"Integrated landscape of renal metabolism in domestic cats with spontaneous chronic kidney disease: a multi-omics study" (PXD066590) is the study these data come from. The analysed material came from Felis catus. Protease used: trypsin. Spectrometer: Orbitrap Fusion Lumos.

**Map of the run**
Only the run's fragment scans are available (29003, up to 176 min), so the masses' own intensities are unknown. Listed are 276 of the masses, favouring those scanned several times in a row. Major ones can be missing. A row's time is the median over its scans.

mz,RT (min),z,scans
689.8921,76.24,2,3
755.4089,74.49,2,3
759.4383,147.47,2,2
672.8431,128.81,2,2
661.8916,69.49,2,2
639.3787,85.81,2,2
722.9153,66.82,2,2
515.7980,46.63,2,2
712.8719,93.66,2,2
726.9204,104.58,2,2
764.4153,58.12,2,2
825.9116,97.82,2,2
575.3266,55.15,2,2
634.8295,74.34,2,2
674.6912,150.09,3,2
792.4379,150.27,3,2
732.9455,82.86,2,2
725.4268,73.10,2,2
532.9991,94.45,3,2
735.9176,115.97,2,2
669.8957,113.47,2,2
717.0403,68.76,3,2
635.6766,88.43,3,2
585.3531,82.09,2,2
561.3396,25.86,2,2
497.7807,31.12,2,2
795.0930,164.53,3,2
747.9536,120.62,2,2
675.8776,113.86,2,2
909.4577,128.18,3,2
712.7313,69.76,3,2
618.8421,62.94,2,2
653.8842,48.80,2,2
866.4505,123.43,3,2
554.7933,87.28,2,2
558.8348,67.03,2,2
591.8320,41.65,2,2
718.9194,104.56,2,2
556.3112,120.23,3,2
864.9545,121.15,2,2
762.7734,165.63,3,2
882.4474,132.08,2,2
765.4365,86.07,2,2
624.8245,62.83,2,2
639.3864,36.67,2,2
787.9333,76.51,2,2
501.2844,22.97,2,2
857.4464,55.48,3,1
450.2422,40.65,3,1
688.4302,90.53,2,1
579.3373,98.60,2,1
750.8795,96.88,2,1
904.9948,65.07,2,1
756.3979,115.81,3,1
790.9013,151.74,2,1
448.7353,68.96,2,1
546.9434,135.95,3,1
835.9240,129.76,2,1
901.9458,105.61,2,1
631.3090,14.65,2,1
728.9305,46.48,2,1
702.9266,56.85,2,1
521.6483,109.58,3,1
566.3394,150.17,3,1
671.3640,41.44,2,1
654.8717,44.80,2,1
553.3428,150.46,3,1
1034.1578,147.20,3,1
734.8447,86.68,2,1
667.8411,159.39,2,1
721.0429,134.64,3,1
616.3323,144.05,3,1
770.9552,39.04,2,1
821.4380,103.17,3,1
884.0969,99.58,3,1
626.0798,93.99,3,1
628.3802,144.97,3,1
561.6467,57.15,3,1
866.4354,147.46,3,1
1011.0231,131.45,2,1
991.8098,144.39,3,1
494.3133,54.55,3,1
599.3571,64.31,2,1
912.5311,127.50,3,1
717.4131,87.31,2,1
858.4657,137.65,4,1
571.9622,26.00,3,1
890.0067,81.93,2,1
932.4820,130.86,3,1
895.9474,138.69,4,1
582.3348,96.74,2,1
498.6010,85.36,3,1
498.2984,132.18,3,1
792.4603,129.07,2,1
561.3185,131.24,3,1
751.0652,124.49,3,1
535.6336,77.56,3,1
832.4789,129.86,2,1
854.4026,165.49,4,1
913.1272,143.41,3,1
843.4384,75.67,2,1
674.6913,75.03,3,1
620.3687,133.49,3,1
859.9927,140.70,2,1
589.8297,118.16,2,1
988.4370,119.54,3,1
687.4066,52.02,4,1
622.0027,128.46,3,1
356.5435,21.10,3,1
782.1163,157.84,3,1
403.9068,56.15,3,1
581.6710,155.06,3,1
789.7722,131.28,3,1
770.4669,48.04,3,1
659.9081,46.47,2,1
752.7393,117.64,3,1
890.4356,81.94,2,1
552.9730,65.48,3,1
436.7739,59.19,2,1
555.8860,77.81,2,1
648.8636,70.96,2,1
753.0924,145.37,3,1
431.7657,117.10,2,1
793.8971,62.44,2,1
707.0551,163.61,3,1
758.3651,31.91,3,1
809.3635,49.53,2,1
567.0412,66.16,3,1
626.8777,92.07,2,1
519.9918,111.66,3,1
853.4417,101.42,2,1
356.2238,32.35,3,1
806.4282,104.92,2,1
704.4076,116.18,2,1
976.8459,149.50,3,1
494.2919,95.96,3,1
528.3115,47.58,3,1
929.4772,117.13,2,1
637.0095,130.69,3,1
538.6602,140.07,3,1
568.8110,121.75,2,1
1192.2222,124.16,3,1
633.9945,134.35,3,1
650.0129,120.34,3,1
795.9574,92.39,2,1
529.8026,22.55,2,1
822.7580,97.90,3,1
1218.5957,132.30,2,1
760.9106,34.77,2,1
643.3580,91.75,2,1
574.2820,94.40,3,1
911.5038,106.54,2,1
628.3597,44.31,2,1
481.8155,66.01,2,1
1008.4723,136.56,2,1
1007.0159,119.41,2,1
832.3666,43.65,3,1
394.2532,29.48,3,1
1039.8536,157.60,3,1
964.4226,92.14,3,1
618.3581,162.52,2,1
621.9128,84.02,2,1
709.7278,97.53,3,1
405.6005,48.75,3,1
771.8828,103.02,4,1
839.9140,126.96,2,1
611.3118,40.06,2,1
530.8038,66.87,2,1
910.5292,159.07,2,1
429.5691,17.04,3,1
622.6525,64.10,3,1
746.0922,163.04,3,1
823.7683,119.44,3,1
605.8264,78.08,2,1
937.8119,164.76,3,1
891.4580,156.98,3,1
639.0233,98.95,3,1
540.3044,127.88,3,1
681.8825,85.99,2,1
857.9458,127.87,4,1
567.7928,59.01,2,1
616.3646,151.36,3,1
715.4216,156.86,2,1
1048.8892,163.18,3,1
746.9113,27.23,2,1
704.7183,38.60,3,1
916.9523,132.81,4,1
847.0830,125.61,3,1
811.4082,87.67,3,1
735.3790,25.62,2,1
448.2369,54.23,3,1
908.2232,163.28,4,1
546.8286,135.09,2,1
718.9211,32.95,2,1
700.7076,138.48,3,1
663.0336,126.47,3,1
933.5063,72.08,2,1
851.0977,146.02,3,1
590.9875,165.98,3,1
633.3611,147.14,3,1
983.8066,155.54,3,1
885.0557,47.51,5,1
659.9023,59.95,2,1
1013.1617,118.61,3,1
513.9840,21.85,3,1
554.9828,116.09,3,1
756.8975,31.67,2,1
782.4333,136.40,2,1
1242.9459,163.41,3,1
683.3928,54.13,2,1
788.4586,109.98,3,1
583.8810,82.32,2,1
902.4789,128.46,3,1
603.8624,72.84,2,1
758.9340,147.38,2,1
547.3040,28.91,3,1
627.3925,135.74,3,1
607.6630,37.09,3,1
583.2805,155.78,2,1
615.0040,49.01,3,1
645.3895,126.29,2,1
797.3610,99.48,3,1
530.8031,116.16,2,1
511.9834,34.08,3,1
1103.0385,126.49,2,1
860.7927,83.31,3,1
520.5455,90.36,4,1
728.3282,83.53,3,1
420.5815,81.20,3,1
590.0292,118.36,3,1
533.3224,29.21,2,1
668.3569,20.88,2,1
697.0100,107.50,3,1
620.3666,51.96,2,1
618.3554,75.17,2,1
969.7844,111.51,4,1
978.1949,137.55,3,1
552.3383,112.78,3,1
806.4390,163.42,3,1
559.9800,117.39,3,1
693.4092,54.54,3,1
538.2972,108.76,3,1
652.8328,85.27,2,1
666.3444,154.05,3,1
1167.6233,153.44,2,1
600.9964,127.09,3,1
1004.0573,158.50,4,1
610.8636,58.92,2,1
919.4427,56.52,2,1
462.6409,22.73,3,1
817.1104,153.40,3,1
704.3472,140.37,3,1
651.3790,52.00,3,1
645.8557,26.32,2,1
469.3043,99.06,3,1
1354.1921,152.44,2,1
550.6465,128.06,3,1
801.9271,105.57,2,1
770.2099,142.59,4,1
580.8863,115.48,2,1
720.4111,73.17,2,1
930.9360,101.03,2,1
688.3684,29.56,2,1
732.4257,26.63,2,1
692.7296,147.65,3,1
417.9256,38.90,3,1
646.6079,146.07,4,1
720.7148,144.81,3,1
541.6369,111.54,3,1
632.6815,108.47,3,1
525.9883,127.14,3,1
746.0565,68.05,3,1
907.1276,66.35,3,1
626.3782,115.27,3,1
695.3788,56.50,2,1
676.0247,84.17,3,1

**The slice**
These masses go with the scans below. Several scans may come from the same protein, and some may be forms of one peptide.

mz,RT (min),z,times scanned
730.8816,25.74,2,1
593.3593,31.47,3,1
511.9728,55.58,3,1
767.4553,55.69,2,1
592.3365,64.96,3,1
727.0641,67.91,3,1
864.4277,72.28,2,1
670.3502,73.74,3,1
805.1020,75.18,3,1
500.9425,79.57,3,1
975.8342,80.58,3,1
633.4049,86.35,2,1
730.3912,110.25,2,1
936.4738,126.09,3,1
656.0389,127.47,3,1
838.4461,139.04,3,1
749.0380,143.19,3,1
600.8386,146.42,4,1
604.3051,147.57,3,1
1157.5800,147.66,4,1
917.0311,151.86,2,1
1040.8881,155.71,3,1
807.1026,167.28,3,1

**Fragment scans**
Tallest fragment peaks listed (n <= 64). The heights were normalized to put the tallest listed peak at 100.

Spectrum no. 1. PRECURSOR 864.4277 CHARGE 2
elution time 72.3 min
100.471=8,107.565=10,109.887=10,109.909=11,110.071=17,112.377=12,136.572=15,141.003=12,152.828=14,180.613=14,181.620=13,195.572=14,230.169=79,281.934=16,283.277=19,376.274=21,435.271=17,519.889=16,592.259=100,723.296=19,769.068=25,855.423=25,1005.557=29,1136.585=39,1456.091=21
Candidates:
1. (+229.16)-SC(+57.02)DMPAFENAK(+229.16) | 0.90
Protein: Sushi domain-containing protein (CFH, A0ABI7ZF47)
Fragment ions: 376.274 is y1; 1005.557 is y7; 1136.585 is y8; 592.259 is b3; 723.296 is b4; 855.423 is precursor-H2O^2; 230.169 is cleaved tag

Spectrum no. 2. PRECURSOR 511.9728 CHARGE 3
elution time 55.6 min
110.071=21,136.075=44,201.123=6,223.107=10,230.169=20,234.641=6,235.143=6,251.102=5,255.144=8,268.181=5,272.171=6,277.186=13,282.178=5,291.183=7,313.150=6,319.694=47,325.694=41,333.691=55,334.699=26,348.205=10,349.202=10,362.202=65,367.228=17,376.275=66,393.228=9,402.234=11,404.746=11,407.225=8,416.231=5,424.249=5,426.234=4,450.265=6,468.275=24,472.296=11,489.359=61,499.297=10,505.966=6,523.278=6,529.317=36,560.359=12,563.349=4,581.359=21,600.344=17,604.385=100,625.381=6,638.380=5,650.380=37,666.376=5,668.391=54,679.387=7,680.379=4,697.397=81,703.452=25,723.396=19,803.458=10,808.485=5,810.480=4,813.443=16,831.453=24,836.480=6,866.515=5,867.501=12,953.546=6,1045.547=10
Candidates:
1. (+229.16)-HTLSYVDIK(+229.16) | 0.99
Protein: Succinate dehydrogenase [ubiquinone] flavoprotein subunit, mitochondrial (SDHA, A0ABI7VTC6)
Fragment ions: 376.275 is y1; 489.359 is y2; 604.385 is y3; 703.452 is y4; 866.515 is y5; 953.546 is y6; 367.228 is b1; 468.275 is b2; 234.641 is b2^2; 581.359 is b3; 291.183 is b3^2; 668.391 is b4; 334.699 is b4^2; 831.453 is b5; 416.231 is b5^2; 1045.547 is b7; 523.278 is b7^2; 450.265 is b2-H2O; 563.349 is b3-H2O; 282.178 is b3-H2O^2; 650.380 is b4-H2O; 325.694 is b4-H2O^2; 813.443 is b5-H2O; 407.225 is b5-H2O^2; 803.458 is a5; 505.966 is precursor-H2O^3; 201.123 is int. LS; 223.107 is int. SY-CO; 251.102 is int. SY; 110.071 is imm H; 136.075 is imm Y; 230.169 is cleaved tag
Probable co-eluting peptide: (+229.16)-LEGHGLPTNLPR (3+), giving 272.171 is y2; 472.296 is b2; 499.297 is y4; 529.317 is b3; 600.344 is y5; 666.376 is b4; 697.397 is y6; 723.396 is b5; 810.480 is y7; 836.480 is b6; 867.501 is y8

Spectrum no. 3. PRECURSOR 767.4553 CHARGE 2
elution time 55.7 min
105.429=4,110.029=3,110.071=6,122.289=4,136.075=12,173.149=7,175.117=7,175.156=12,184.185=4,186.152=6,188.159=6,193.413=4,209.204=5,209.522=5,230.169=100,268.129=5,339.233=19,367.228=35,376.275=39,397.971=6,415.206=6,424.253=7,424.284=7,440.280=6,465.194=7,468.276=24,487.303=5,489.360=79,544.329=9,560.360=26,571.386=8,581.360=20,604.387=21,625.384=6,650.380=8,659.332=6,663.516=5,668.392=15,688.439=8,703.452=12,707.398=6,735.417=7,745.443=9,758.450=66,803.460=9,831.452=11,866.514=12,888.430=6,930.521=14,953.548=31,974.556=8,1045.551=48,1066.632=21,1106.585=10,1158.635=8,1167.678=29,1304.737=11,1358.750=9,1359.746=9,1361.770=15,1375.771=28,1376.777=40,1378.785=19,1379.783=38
The same neutral mass as scan 2, in a different charge state and at about the same time. Recurring here: scan 2's b5, b7, y1, y2, y3, y4, y5 and y6.
Candidates:
1. (+229.16)-HTLSYVDIK(+229.16) | 0.99
Protein: Succinate dehydrogenase [ubiquinone] flavoprotein subunit, mitochondrial (SDHA, A0ABI7VTC6)
Fragment ions: 376.275 is y1; 489.360 is y2; 604.387 is y3; 703.452 is y4; 866.514 is y5; 953.548 is y6; 1066.632 is y7; 1167.678 is y8; 367.228 is b1; 468.276 is b2; 581.360 is b3; 668.392 is b4; 831.452 is b5; 930.521 is b6; 1045.551 is b7; 1158.635 is b8; 650.380 is b4-H2O; 339.233 is a1; 440.280 is a2; 803.460 is a5; 758.450 is precursor-H2O^2; 465.194 is int. SYVD; 110.071 is imm H; 136.075 is imm Y; 230.169 is cleaved tag

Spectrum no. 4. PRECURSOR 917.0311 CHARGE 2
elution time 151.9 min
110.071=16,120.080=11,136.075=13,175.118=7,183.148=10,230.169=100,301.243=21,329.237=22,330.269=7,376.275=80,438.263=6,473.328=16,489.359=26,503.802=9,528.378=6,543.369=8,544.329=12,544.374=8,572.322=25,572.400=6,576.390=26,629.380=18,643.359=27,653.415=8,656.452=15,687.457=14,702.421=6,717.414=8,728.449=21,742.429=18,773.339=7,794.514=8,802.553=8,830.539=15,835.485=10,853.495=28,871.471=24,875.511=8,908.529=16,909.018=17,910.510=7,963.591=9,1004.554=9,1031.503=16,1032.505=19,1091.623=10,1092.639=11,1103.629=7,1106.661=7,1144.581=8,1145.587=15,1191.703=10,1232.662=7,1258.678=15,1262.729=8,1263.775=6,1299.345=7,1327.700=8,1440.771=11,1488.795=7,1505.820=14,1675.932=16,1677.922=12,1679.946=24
Candidates:
1. (+229.16)-VNEAVEC(+57.02)LLSLK(+229.16) | 0.99
Protein: Glutamate--tRNA ligase (EPRS1, A0ABI7W2Q3)
Fragment ions: 376.275 is y1; 489.359 is y2; 576.390 is y3; 802.553 is y5; 1091.623 is y7; 329.237 is b1; 572.322 is b3; 643.359 is b4; 742.429 is b5; 871.471 is b6; 1031.503 is b7; 1144.581 is b8; 301.243 is a1; 544.329 is a3; 230.169 is cleaved tag; 1032.505 is b7 iso1

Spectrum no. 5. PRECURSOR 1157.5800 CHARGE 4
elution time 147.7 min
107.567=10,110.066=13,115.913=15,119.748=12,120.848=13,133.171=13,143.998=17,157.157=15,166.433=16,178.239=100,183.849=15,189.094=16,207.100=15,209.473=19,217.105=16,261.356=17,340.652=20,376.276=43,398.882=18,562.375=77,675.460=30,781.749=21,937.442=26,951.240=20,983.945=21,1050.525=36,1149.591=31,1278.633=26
Candidates:
1. (+229.16)-GDFTETGLVEPVNIVDNGDGTHTVTYTPSQEGPYMISVK(+229.16) via the M+1 peak | 0.55
Protein: Calponin-homology (CH) domain-containing protein (FLNB, A0ABI7YC43), if the peptide is right
Fragment ions: 376.276 is y1; 562.375 is y3; 675.460 is y4; 937.442 is b7; 1050.525 is b8; 1149.591 is b9; 1278.633 is b10

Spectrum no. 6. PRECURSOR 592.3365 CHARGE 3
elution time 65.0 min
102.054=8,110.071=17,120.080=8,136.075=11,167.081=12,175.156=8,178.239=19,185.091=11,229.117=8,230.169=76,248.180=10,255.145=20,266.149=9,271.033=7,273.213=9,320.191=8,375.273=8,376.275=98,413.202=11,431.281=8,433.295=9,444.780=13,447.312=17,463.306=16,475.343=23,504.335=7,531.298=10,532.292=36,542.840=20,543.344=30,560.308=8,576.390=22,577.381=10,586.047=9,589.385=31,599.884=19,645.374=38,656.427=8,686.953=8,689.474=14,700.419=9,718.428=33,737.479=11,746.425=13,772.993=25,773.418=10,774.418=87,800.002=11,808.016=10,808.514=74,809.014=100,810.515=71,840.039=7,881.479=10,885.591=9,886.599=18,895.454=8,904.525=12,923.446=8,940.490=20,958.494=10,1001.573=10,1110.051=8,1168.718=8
Candidates:
1. (+229.16)-SGSALEPSVENVK(+229.16) | 0.99
Protein: protein-serine/threonine phosphatase (PPM1B, A0ABI7XXW5)
Fragment ions: 376.275 is y1; 475.343 is y2; 589.385 is y3; 718.428 is y4; 904.525 is y6; 1001.573 is y7; 532.292 is b4; 645.374 is b5; 774.418 is b6; 958.494 is b8; 700.419 is y4-H2O; 940.490 is b8-H2O; 746.425 is a6; 413.202 is int. EPSV; 102.054 is imm E; 230.169 is cleaved tag

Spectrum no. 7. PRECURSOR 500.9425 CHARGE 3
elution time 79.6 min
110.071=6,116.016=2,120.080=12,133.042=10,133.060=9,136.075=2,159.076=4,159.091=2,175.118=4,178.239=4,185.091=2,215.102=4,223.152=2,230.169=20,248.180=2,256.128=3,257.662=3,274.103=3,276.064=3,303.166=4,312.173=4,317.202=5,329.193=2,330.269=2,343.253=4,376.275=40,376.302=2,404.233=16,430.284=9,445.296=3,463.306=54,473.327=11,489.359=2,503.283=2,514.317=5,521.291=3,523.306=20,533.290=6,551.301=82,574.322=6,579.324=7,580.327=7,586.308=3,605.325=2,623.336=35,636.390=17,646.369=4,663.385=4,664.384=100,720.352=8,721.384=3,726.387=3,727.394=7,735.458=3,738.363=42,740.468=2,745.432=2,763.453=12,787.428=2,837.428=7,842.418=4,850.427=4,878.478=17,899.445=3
Candidates:
1. (+229.16)-SSFLVDC(+57.02)SK(+229.16) | 0.99
Protein: Calponin-homology (CH) domain-containing protein (FLNB, A0ABI7YC43)
Fragment ions: 376.275 is y1; 463.306 is y2; 623.336 is y3; 312.173 is y3^2; 738.363 is y4; 837.428 is y5; 317.202 is b1; 404.233 is b2; 551.301 is b3; 664.384 is b4; 763.453 is b5; 878.478 is b6; 445.296 is y2-H2O; 223.152 is y2-H2O^2; 605.325 is y3-H2O; 303.166 is y3-H2O^2; 720.352 is y4-H2O; 533.290 is b3-H2O; 646.369 is b4-H2O; 523.306 is a3; 636.390 is a4; 735.458 is a5; 215.102 is int. VD; 276.064 is int. DC(+57.02); 120.080 is imm F; 133.042 is imm C(cam); 230.169 is cleaved tag

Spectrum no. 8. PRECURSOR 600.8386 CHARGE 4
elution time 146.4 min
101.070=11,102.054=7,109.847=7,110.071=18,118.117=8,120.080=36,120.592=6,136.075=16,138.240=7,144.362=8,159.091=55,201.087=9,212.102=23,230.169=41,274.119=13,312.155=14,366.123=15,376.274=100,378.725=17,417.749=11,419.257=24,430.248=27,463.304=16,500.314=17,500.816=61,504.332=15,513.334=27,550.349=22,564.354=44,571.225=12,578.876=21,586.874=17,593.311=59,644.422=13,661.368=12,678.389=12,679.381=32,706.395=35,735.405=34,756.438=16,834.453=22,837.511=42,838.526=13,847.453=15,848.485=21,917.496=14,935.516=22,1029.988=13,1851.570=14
Candidates:
1. (+229.16)-AEYLQTWDTLLPNIHK(+229.16) | 0.99
Protein: Ectonucleotide pyrophosphatase/phosphodiesterase family member 3 (ENPP3, A0ABI7XG65)
Fragment ions: 376.274 is y1; 513.334 is y2; 837.511 is y5; 419.257 is y5^2; 430.248 is b2; 593.311 is b3; 706.395 is b4; 834.453 is b5; 917.496 is b6-H2O; 212.102 is int. PN; 101.070 is imm Q; 102.054 is imm E; 110.071 is imm H; 136.075 is imm Y; 159.091 is imm W; 230.169 is cleaved tag

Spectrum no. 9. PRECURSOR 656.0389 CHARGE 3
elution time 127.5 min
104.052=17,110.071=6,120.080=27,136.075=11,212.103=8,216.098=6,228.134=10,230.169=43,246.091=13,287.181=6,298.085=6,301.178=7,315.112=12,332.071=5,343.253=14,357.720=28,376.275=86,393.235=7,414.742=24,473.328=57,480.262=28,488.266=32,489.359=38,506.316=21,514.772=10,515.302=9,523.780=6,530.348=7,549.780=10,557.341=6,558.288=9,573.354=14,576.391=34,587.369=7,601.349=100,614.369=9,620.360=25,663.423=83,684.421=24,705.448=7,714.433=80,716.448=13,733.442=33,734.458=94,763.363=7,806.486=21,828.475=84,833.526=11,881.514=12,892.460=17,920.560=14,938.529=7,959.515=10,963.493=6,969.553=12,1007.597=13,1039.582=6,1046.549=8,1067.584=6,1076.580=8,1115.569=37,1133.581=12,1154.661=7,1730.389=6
Candidates:
1. (+229.16)-SGNIINMSSVASSLK(+229.16) | 0.99
Protein: Dehydrogenase/reductase SDR family member 6 (BDH2, A0ABI8A0G2)
Fragment ions: 376.275 is y1; 489.359 is y2; 576.391 is y3; 663.423 is y4; 734.458 is y5; 833.526 is y6; 920.560 is y7; 1007.597 is y8; 488.266 is b3; 601.349 is b4; 714.433 is b5; 828.475 is b6; 959.515 is b7; 1046.549 is b8; 1133.581 is b9; 716.448 is y5-H2O; 1115.569 is b9-H2O; 573.354 is a4; 228.134 is int. NI; 246.091 is int. NM; 104.052 is imm M; 230.169 is cleaved tag
Probable co-eluting peptide: (+229.16)-YLNIFGESQPNPK(+229.16) (3+), giving 473.328 is y2; 506.316 is b2; 587.369 is y3; 620.360 is b3; 684.421 is y4; 733.442 is b4

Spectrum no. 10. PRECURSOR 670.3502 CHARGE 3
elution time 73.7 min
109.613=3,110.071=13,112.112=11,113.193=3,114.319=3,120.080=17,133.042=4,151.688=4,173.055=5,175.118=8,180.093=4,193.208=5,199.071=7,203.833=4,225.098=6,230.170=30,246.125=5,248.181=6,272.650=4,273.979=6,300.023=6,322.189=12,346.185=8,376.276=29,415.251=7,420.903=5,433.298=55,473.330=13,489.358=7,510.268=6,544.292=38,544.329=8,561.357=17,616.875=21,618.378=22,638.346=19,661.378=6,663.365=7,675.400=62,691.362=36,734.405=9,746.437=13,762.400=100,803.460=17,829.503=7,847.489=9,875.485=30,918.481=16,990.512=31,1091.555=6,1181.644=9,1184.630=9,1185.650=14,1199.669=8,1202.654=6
Candidates:
1. (+229.16)-GQEFAIDTN(+0.98)GAGGQGK(+229.16) | 0.90
Protein: Calponin-homology (CH) domain-containing protein (FLNB, A0ABI7YC43)
Fragment ions: 376.276 is y1; 433.298 is y2; 561.357 is y3; 618.378 is y4; 675.400 is y5; 746.437 is y6; 803.460 is y7; 918.481 is y8; 510.268 is y9^2; 415.251 is b2; 544.292 is b3; 691.362 is b4; 762.400 is b5; 875.485 is b6; 990.512 is b7; 1091.555 is b8; 544.329 is y3-NH3; 663.365 is a4; 734.405 is a5; 847.489 is a6; 173.055 is int. N(+0.98)G; 120.080 is imm F; 230.170 is cleaved tag

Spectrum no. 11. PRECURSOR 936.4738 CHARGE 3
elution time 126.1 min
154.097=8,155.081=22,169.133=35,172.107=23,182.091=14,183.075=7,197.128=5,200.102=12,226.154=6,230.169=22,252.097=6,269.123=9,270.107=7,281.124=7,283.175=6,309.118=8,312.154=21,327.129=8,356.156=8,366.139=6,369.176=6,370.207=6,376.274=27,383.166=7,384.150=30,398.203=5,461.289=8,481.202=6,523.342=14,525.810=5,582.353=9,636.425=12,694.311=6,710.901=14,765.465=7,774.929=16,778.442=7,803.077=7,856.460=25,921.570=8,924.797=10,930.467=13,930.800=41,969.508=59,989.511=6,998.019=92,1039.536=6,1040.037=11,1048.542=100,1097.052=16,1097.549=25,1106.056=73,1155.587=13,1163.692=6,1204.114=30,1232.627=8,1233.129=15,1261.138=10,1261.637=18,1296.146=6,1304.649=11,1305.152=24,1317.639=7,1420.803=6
Candidates:
1. QASGGPVDTGPEYQQELERELFK(+229.16) | 0.99
Protein: ATP synthase peripheral stalk subunit F6, mitochondrial (ATP5PF, A0ABI7YEX0)
Fragment ions: 376.274 is y1; 523.342 is y2; 636.425 is y3; 765.465 is y4; 921.570 is y5; 461.289 is y5^2; 525.810 is y6^2; 1163.692 is y7; 582.353 is y7^2; 1420.803 is y9; 710.901 is y9^2; 774.929 is y10^2; 856.460 is y11^2; 969.508 is y13^2; 998.019 is y14^2; 1048.542 is y15^2; 1106.056 is y16^2; 1155.587 is y17^2; 1204.114 is y18^2; 1232.627 is y19^2; 1261.138 is y20^2; 1304.649 is y21^2; 200.102 is b2; 989.511 is y14-NH3^2; 1039.536 is y15-H2O^2; 1040.037 is y15-NH3^2; 1097.052 is y16-H2O^2; 1097.549 is y16-NH3^2; 1296.146 is y21-NH3^2; 182.091 is b2-H2O; 183.075 is b2-NH3; 269.123 is b3-H2O; 270.107 is b3-NH3; 327.129 is b4-NH3; 383.166 is b5-H2O; 384.150 is b5-NH3; 481.202 is b6-NH3; 694.311 is b8-H2O; 172.107 is a2; 930.467 is precursor-H2O^3; 930.800 is precursor-NH3^3; 155.081 is int. GP; 169.133 is int. PV-CO; 197.128 is int. PV; 312.154 is int. PVD; 369.176 is int. GPVD; 230.169 is cleaved tag; 1233.129 is y19^2 iso1; 1261.637 is y20^2 iso1; 1305.152 is y21^2 iso1

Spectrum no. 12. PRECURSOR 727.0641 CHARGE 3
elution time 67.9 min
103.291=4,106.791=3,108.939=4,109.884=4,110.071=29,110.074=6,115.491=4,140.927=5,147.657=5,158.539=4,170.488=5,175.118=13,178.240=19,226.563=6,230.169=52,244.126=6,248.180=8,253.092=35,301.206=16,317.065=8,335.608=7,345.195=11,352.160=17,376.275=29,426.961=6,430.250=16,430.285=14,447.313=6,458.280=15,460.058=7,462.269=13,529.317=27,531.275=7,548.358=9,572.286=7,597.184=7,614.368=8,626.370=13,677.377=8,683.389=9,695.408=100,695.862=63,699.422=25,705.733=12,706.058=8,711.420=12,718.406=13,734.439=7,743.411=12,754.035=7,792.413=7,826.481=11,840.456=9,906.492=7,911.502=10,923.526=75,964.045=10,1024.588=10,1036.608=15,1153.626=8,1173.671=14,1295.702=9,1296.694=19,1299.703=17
Candidates:
1. DHVYLQLHHLPPEQLAIR | 0.90
Protein: Succinate dehydrogenase [ubiquinone] flavoprotein subunit, mitochondrial (SDHA, A0ABI7VTC6)
Fragment ions: 175.118 is y1; 826.481 is y7; 923.526 is y8; 462.269 is y8^2; 1036.608 is y9; 1173.671 is y10; 964.045 is y16^2; 253.092 is b2; 352.160 is b3; 572.286 is b9^2; 110.071 is imm H

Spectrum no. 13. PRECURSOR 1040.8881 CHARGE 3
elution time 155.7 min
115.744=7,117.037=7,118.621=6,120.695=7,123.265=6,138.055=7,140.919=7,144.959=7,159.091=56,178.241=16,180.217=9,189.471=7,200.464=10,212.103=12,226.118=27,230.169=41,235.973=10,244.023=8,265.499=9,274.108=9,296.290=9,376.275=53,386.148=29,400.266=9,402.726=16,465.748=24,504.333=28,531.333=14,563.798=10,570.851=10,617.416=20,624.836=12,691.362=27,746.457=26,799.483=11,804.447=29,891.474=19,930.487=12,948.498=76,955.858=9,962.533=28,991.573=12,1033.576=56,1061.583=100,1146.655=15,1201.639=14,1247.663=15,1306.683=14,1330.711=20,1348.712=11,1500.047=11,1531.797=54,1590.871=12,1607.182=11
Candidates:
1. (+229.16)-SITC(+57.02)ISGLWTQLPQC(+57.02)IATDELQK(+229.16) | 0.99
Protein: Sushi domain-containing protein (CFH, A0ABI7ZF47)
Fragment ions: 376.275 is y1; 504.333 is y2; 617.416 is y3; 746.457 is y4; 962.533 is y6; 1033.576 is y7; 1146.655 is y8; 1306.683 is y9; 1531.797 is y11; 531.333 is b3; 691.362 is b4; 804.447 is b5; 891.474 is b6; 948.498 is b7; 1061.583 is b8; 1247.663 is b9; 1348.712 is b10; 930.487 is b7-H2O; 1330.711 is b10-H2O; 226.118 is int. PQ; 386.148 is int. PQC(+57.02); 159.091 is imm W; 230.169 is cleaved tag

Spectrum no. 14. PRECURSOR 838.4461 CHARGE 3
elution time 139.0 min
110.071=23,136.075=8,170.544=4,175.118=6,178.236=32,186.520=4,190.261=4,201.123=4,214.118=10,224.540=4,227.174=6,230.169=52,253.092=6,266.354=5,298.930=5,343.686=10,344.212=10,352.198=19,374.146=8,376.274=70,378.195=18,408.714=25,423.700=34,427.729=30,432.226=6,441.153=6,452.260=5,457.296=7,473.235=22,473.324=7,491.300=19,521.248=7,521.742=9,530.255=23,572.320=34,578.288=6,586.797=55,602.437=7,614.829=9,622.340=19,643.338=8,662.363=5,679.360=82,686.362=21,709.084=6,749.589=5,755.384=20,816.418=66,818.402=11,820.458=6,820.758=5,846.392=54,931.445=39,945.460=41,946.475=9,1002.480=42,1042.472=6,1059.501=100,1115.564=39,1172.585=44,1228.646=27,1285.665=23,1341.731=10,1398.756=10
Candidates:
1. (+229.16)-NLDNC(+57.02)VNIILLADHGMDK(+229.16) | 0.99
Protein: Ectonucleotide pyrophosphatase/phosphodiesterase family member 3 (ENPP3, A0ABI7XG65)
Fragment ions: 376.274 is y1; 491.300 is y2; 622.340 is y3; 679.360 is y4; 816.418 is y5; 408.714 is y5^2; 931.445 is y6; 1002.480 is y7; 1115.564 is y8; 1228.646 is y9; 614.829 is y9^2; 1341.731 is y10; 344.212 is b1; 457.296 is b2; 572.320 is b3; 686.362 is b4; 846.392 is b5; 945.460 is b6; 1059.501 is b7; 1172.585 is b8; 1285.665 is b9; 1398.756 is b10; 662.363 is y10-H2O^2; 1042.472 is b7-NH3; 818.402 is a5; 214.118 is int. VN; 227.174 is int. II; 253.092 is int. DH; 374.146 is int. NC(+57.02)V; 441.153 is int. DHGM; 110.071 is imm H; 230.169 is cleaved tag

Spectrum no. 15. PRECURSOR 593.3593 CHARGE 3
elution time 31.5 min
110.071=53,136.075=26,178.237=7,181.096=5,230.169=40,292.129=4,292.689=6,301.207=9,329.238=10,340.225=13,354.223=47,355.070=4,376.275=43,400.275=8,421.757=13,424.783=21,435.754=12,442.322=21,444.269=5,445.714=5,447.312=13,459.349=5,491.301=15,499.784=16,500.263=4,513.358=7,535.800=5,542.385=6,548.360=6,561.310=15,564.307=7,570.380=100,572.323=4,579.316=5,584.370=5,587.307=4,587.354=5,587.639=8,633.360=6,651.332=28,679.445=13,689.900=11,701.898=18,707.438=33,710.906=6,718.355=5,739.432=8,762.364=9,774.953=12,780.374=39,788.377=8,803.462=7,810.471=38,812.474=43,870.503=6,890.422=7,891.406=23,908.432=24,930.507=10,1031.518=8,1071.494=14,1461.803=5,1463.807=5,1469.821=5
Candidates:
1. (+229.16)-AVLSSQDK(+229.16)DK(+229.16) | 0.99
Protein: Prealbumin-like fold domain-containing protein (A0ABI7XG29)
Fragment ions: 376.275 is y1; 491.301 is y2; 424.783 is y3^2; 633.360 is y7^2; 689.900 is y8^2; 739.432 is y9^2; 301.207 is b1; 400.275 is b2; 513.358 is b3; 930.507 is b7; 701.898 is b9^2; 587.354 is precursor-H2O^3; 230.169 is cleaved tag
Probable co-eluting peptide: (+229.16)-VLQHYQEC(+57.02)DK(+229.16) (3+), giving 442.322 is b2; 570.380 is b3; 651.332 is y3; 707.438 is b4; 780.374 is y4; 870.503 is b5; 908.432 is y5; 1071.494 is y6

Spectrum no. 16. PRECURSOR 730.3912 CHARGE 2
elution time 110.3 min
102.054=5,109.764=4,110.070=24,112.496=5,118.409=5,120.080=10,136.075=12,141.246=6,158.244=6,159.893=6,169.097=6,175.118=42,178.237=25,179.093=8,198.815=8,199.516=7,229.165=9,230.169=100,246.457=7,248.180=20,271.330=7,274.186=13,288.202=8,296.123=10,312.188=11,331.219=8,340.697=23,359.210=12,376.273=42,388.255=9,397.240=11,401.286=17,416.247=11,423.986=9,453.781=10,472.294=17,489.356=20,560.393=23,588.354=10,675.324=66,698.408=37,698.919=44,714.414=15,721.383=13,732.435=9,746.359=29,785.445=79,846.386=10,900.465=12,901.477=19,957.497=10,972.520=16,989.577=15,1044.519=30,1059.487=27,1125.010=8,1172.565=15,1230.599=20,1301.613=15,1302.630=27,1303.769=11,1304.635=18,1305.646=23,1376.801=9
Candidates:
1. (+229.16)-WSGDAPSELLR | 0.99
Protein: J domain-containing protein (DNAJC12, A0ABI7Z2U6)
Fragment ions: 175.118 is y1; 288.202 is y2; 401.286 is y3; 714.414 is y6; 785.445 is y7; 900.465 is y8; 957.497 is y9; 1044.519 is y10; 416.247 is b1; 675.324 is b4; 746.359 is b5; 1059.487 is b8; 1172.565 is b9; 388.255 is a1; 721.383 is precursor-H2O^2; 102.054 is imm E; 230.169 is cleaved tag

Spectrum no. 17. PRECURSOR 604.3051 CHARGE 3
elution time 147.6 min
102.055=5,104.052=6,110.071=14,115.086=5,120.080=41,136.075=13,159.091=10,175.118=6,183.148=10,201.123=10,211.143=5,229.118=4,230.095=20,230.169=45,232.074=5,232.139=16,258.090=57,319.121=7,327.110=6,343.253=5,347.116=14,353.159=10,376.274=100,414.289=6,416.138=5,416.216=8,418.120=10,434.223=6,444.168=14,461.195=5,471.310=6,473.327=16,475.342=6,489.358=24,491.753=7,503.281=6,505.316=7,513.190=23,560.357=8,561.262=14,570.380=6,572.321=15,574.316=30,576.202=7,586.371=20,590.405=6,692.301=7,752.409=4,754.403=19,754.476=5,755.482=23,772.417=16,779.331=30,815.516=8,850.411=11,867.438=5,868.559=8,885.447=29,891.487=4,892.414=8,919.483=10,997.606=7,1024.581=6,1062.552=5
Candidates:
1. (+229.16)-SWAPTFLSMDVDGR | 0.99
Protein: Aminotransferase class I/classII large domain-containing protein (AADAT, A0ABI7WUM6)
Fragment ions: 175.118 is y1; 232.139 is y2; 561.262 is y5; 692.301 is y6; 779.331 is y7; 892.414 is y8; 503.281 is b2; 574.316 is b3; 772.417 is b5; 919.483 is b6; 754.403 is b5-H2O; 891.487 is a6; 104.052 is imm M; 120.080 is imm F; 159.091 is imm W; 230.169 is cleaved tag

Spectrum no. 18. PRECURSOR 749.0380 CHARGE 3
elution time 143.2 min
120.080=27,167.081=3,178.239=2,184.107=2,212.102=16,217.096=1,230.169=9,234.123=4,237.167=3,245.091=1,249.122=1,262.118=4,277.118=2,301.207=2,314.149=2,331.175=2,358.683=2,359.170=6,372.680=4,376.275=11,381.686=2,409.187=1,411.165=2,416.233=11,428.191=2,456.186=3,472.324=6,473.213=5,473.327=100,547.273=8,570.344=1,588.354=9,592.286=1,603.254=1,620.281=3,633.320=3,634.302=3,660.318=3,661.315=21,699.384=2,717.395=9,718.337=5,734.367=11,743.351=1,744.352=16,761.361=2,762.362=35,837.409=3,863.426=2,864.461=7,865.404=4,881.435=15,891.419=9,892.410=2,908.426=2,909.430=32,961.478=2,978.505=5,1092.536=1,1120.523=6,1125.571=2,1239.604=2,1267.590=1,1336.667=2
Candidates:
1. (+229.16)-ADMNTFPNFNFEDPK(+229.16) | 0.99
Protein: ATP synthase peripheral stalk subunit F6, mitochondrial (ATP5PF, A0ABI7YEX0)
Fragment ions: 376.275 is y1; 473.327 is y2; 237.167 is y2^2; 588.354 is y3; 717.395 is y4; 864.461 is y5; 978.505 is y6; 1125.571 is y7; 1336.667 is y9; 301.207 is b1; 416.233 is b2; 547.273 is b3; 661.315 is b4; 762.362 is b5; 909.430 is b6; 1120.523 is b8; 1267.590 is b9; 570.344 is y3-H2O; 699.384 is y4-H2O; 961.478 is y6-NH3; 660.318 is y9-NH3^2; 744.352 is b5-H2O; 891.419 is b6-H2O; 892.410 is b6-NH3; 633.320 is a4; 734.367 is a5; 881.435 is a6; 1092.536 is a8; 1239.604 is a9; 184.107 is int. PN-CO; 212.102 is int. PN; 234.123 is int. NF-CO; 249.122 is int. TF; 262.118 is int. NF; 277.118 is int. FE; 359.170 is int. FPN; 409.187 is int. FNF; 473.213 is int. PNFN; 620.281 is int. PNFNF; 120.080 is imm F; 230.169 is cleaved tag

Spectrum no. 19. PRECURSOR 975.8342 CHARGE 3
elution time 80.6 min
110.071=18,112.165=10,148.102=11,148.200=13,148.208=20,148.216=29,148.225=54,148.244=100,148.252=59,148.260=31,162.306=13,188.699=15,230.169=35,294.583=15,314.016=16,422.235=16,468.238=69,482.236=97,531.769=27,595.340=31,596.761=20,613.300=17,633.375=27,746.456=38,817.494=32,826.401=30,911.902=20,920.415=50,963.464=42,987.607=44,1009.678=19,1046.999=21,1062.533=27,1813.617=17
Candidates:
1. (+229.16)-HIDC(+57.02)AHVYQNENEVGLAIQEK(+229.16) | 0.99
Protein: NADP-dependent oxidoreductase domain-containing protein (AKR1B1, A0ABI7WVV4)
Fragment ions: 633.375 is y3; 746.456 is y4; 817.494 is y5; 987.607 is y7; 595.340 is b3; 826.401 is b5; 963.464 is b6; 482.236 is b6^2; 1062.533 is b7; 531.769 is b7^2; 613.300 is b8^2; 920.415 is b13^2; 911.902 is b13-NH3^2; 110.071 is imm H; 230.169 is cleaved tag

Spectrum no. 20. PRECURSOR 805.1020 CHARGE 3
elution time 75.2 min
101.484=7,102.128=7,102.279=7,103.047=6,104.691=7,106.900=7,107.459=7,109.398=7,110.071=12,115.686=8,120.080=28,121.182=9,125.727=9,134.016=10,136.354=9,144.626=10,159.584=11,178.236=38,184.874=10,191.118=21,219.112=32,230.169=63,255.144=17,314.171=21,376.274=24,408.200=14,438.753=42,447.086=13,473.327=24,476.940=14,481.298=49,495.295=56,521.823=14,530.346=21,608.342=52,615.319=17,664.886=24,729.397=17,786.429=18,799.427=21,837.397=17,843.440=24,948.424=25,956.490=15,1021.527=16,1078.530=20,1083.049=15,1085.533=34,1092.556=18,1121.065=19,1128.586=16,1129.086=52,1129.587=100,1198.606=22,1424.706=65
Candidates:
1. (+229.16)-EC(+57.02)K(+229.16)IPEIENNLNTQPR | 0.99
Protein: Sushi domain-containing protein (CFH, A0ABI7ZF47)
Fragment ions: 615.319 is y5; 956.490 is y8; 1085.533 is y9; 1198.606 is y10; 1424.706 is y12; 438.753 is b3^2; 495.295 is b4^2; 608.342 is b6^2; 664.886 is b7^2; 729.397 is b8^2; 786.429 is b9^2; 843.440 is b10^2; 255.144 is y2-NH3; 799.427 is precursor-NH3^3; 230.169 is cleaved tag

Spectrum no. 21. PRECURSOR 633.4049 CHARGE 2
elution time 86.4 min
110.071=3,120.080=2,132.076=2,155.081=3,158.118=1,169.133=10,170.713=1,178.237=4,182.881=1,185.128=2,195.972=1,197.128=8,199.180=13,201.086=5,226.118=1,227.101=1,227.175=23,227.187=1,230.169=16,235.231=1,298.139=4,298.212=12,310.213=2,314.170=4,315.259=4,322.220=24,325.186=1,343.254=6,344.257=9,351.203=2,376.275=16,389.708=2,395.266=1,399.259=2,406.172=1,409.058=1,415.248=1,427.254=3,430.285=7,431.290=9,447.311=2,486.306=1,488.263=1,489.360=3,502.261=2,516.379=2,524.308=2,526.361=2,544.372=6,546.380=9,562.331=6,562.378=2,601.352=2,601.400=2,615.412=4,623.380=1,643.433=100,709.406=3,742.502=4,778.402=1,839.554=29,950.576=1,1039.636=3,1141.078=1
Candidates:
1. LLAEPVPGIK(+229.16) | 0.99
Protein: Ubiquitin conjugating enzyme E2 N (UBE2N, A0ABI7ZMK5)
Fragment ions: 376.275 is y1; 489.360 is y2; 546.380 is y3; 643.433 is y4; 742.502 is y5; 839.554 is y6; 1039.636 is y8; 227.175 is b2; 298.212 is b3; 427.254 is b4; 524.308 is b5; 623.380 is b6; 199.180 is a2; 399.259 is a4; 155.081 is int. PG; 169.133 is int. PV-CO; 185.128 is int. LA; 197.128 is int. PV; 201.086 is int. AE; 227.101 is int. EP; 298.139 is int. AEP; 314.170 is int. LAE; 351.203 is int. PVPG; 230.169 is cleaved tag

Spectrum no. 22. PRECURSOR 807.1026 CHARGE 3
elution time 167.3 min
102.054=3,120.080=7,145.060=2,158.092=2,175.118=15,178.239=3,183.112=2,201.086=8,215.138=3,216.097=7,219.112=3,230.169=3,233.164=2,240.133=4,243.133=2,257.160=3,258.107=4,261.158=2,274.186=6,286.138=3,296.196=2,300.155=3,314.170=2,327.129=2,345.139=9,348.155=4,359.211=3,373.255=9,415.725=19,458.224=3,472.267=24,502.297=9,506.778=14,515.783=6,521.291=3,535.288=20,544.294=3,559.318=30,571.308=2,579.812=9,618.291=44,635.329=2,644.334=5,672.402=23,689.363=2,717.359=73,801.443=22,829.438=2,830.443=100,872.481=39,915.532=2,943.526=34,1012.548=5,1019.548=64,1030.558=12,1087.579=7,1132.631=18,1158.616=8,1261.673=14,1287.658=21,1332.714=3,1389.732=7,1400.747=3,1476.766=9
Candidates:
1. (+229.16)-ESGDVLLSGAEIFAELGEVVR | 0.99
Protein: Ketimine reductase mu-crystallin (CRYM, A0ABI7YTM2)
Fragment ions: 175.118 is y1; 274.186 is y2; 373.255 is y3; 502.297 is y4; 559.318 is y5; 672.402 is y6; 801.443 is y7; 872.481 is y8; 1019.548 is y9; 1132.631 is y10; 1261.673 is y11; 1332.714 is y12; 1389.732 is y13; 1476.766 is y14; 359.211 is b1; 618.291 is b4; 717.359 is b5; 830.443 is b6; 943.526 is b7; 1030.558 is b8; 1087.579 is b9; 1158.616 is b10; 1287.658 is b11; 1400.747 is b12; 158.092 is y1-NH3; 257.160 is y2-NH3; 1012.548 is b8-H2O; 689.363 is a5; 915.532 is a7; 145.060 is int. SG; 201.086 is int. AE; 215.138 is int. EI-CO; 216.097 is int. SGA; 219.112 is int. FA; 233.164 is int. IF-CO; 243.133 is int. EI; 258.107 is int. GAE; 261.158 is int. IF; 286.138 is int. GEV; 300.155 is int. ELG; 314.170 is int. AEI; 345.139 is int. SGAE; 348.155 is int. FAE; 102.054 is imm E; 120.080 is imm F; 230.169 is cleaved tag

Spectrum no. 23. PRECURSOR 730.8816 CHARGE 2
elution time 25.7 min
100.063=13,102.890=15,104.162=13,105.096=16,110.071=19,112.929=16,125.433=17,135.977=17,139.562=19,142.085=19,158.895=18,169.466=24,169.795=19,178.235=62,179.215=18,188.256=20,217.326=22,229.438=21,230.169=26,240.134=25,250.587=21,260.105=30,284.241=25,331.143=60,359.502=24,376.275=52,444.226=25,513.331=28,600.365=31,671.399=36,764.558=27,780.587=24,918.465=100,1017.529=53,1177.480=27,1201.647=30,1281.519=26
Candidates:
1. VC(+57.02)ALVSC(+57.02)ASHK(+229.16) | 0.99
Protein: NADP-dependent oxidoreductase domain-containing protein (AKR1B1, A0ABI7WVV4)
Fragment ions: 376.275 is y1; 513.331 is y2; 600.365 is y3; 671.399 is y4; 918.465 is y6; 1017.529 is y7; 1201.647 is y9; 260.105 is b2; 331.143 is b3; 444.226 is b4; 110.071 is imm H; 230.169 is cleaved tag

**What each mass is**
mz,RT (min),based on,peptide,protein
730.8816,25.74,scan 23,VC(+57.02)ALVSC(+57.02)ASHK(+229.16),AKR1B1
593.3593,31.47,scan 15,(+229.16)-AVLSSQDK(+229.16)DK(+229.16),Prealbumin-like fold domain-containing protein (A0ABI7XG29)
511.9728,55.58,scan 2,(+229.16)-HTLSYVDIK(+229.16),SDHA
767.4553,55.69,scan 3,(+229.16)-HTLSYVDIK(+229.16),SDHA
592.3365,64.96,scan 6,(+229.16)-SGSALEPSVENVK(+229.16),PPM1B
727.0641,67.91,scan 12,DHVYLQLHHLPPEQLAIR,SDHA
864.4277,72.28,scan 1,(+229.16)-SC(+57.02)DMPAFENAK(+229.16),CFH
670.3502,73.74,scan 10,(+229.16)-GQEFAIDTN(+0.98)GAGGQGK(+229.16),FLNB
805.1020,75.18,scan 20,(+229.16)-EC(+57.02)K(+229.16)IPEIENNLNTQPR,CFH
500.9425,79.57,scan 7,(+229.16)-SSFLVDC(+57.02)SK(+229.16),FLNB
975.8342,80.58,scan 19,(+229.16)-HIDC(+57.02)AHVYQNENEVGLAIQEK(+229.16),AKR1B1
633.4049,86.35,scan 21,LLAEPVPGIK(+229.16),UBE2N
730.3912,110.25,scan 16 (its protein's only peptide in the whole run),(+229.16)-WSGDAPSELLR,DNAJC12 (rests on one peptide)
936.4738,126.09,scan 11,QASGGPVDTGPEYQQELERELFK(+229.16),ATP5PF
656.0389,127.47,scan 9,(+229.16)-SGNIINMSSVASSLK(+229.16),BDH2
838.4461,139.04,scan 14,(+229.16)-NLDNC(+57.02)VNIILLADHGMDK(+229.16),ENPP3
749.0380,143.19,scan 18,(+229.16)-ADMNTFPNFNFEDPK(+229.16),ATP5PF
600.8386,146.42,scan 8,(+229.16)-AEYLQTWDTLLPNIHK(+229.16),ENPP3
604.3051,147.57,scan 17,(+229.16)-SWAPTFLSMDVDGR,AADAT
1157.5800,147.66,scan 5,(+229.16)-GDFTETGLVEPVNIVDNGDGTHTVTYTPSQEGPYMISVK(+229.16) via the M+1 peak (uncertain),"FLNB, if the peptide is right"
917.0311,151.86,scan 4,(+229.16)-VNEAVEC(+57.02)LLSLK(+229.16),EPRS1
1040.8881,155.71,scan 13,(+229.16)-SITC(+57.02)ISGLWTQLPQC(+57.02)IATDELQK(+229.16),CFH
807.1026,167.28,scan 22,(+229.16)-ESGDVLLSGAEIFAELGEVVR,CRYM

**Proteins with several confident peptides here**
- Scans 1, 13 and 20: 3 peptides of Sushi domain-containing protein (CFH, A0ABI7ZF47). These scans cover residues 508-518, 567-582 and 730-752 of its 1181 residues.
- Scans 2, 3 and 12: 2 peptides of Succinate dehydrogenase [ubiquinone] flavoprotein subunit, mitochondrial (SDHA, A0ABI7VTC6). These scans cover residues 374-391 and 637-645 of its 676 residues.
- Scans 7 and 10: 2 peptides of Calponin-homology (CH) domain-containing protein (FLNB, A0ABI7YC43). These scans cover residues 961-976 and 2562-2570 of its 2633 residues. Scan 5 may belong here too.
- Scans 8 and 14: 2 peptides of Ectonucleotide pyrophosphatase/phosphodiesterase family member 3 (ENPP3, A0ABI7XG65). These scans cover residues 171-186 and 360-377 of its 874 residues.
- Scans 11 and 18: 2 peptides of ATP synthase peripheral stalk subunit F6, mitochondrial (ATP5PF, A0ABI7YEX0). These scans cover residues 68-90 and 98-112 of its 121 residues.
- Scans 19 and 23: 2 peptides of NADP-dependent oxidoreductase domain-containing protein (AKR1B1, A0ABI7WVV4). These scans cover residues 42-62 and 298-308 of its 316 residues.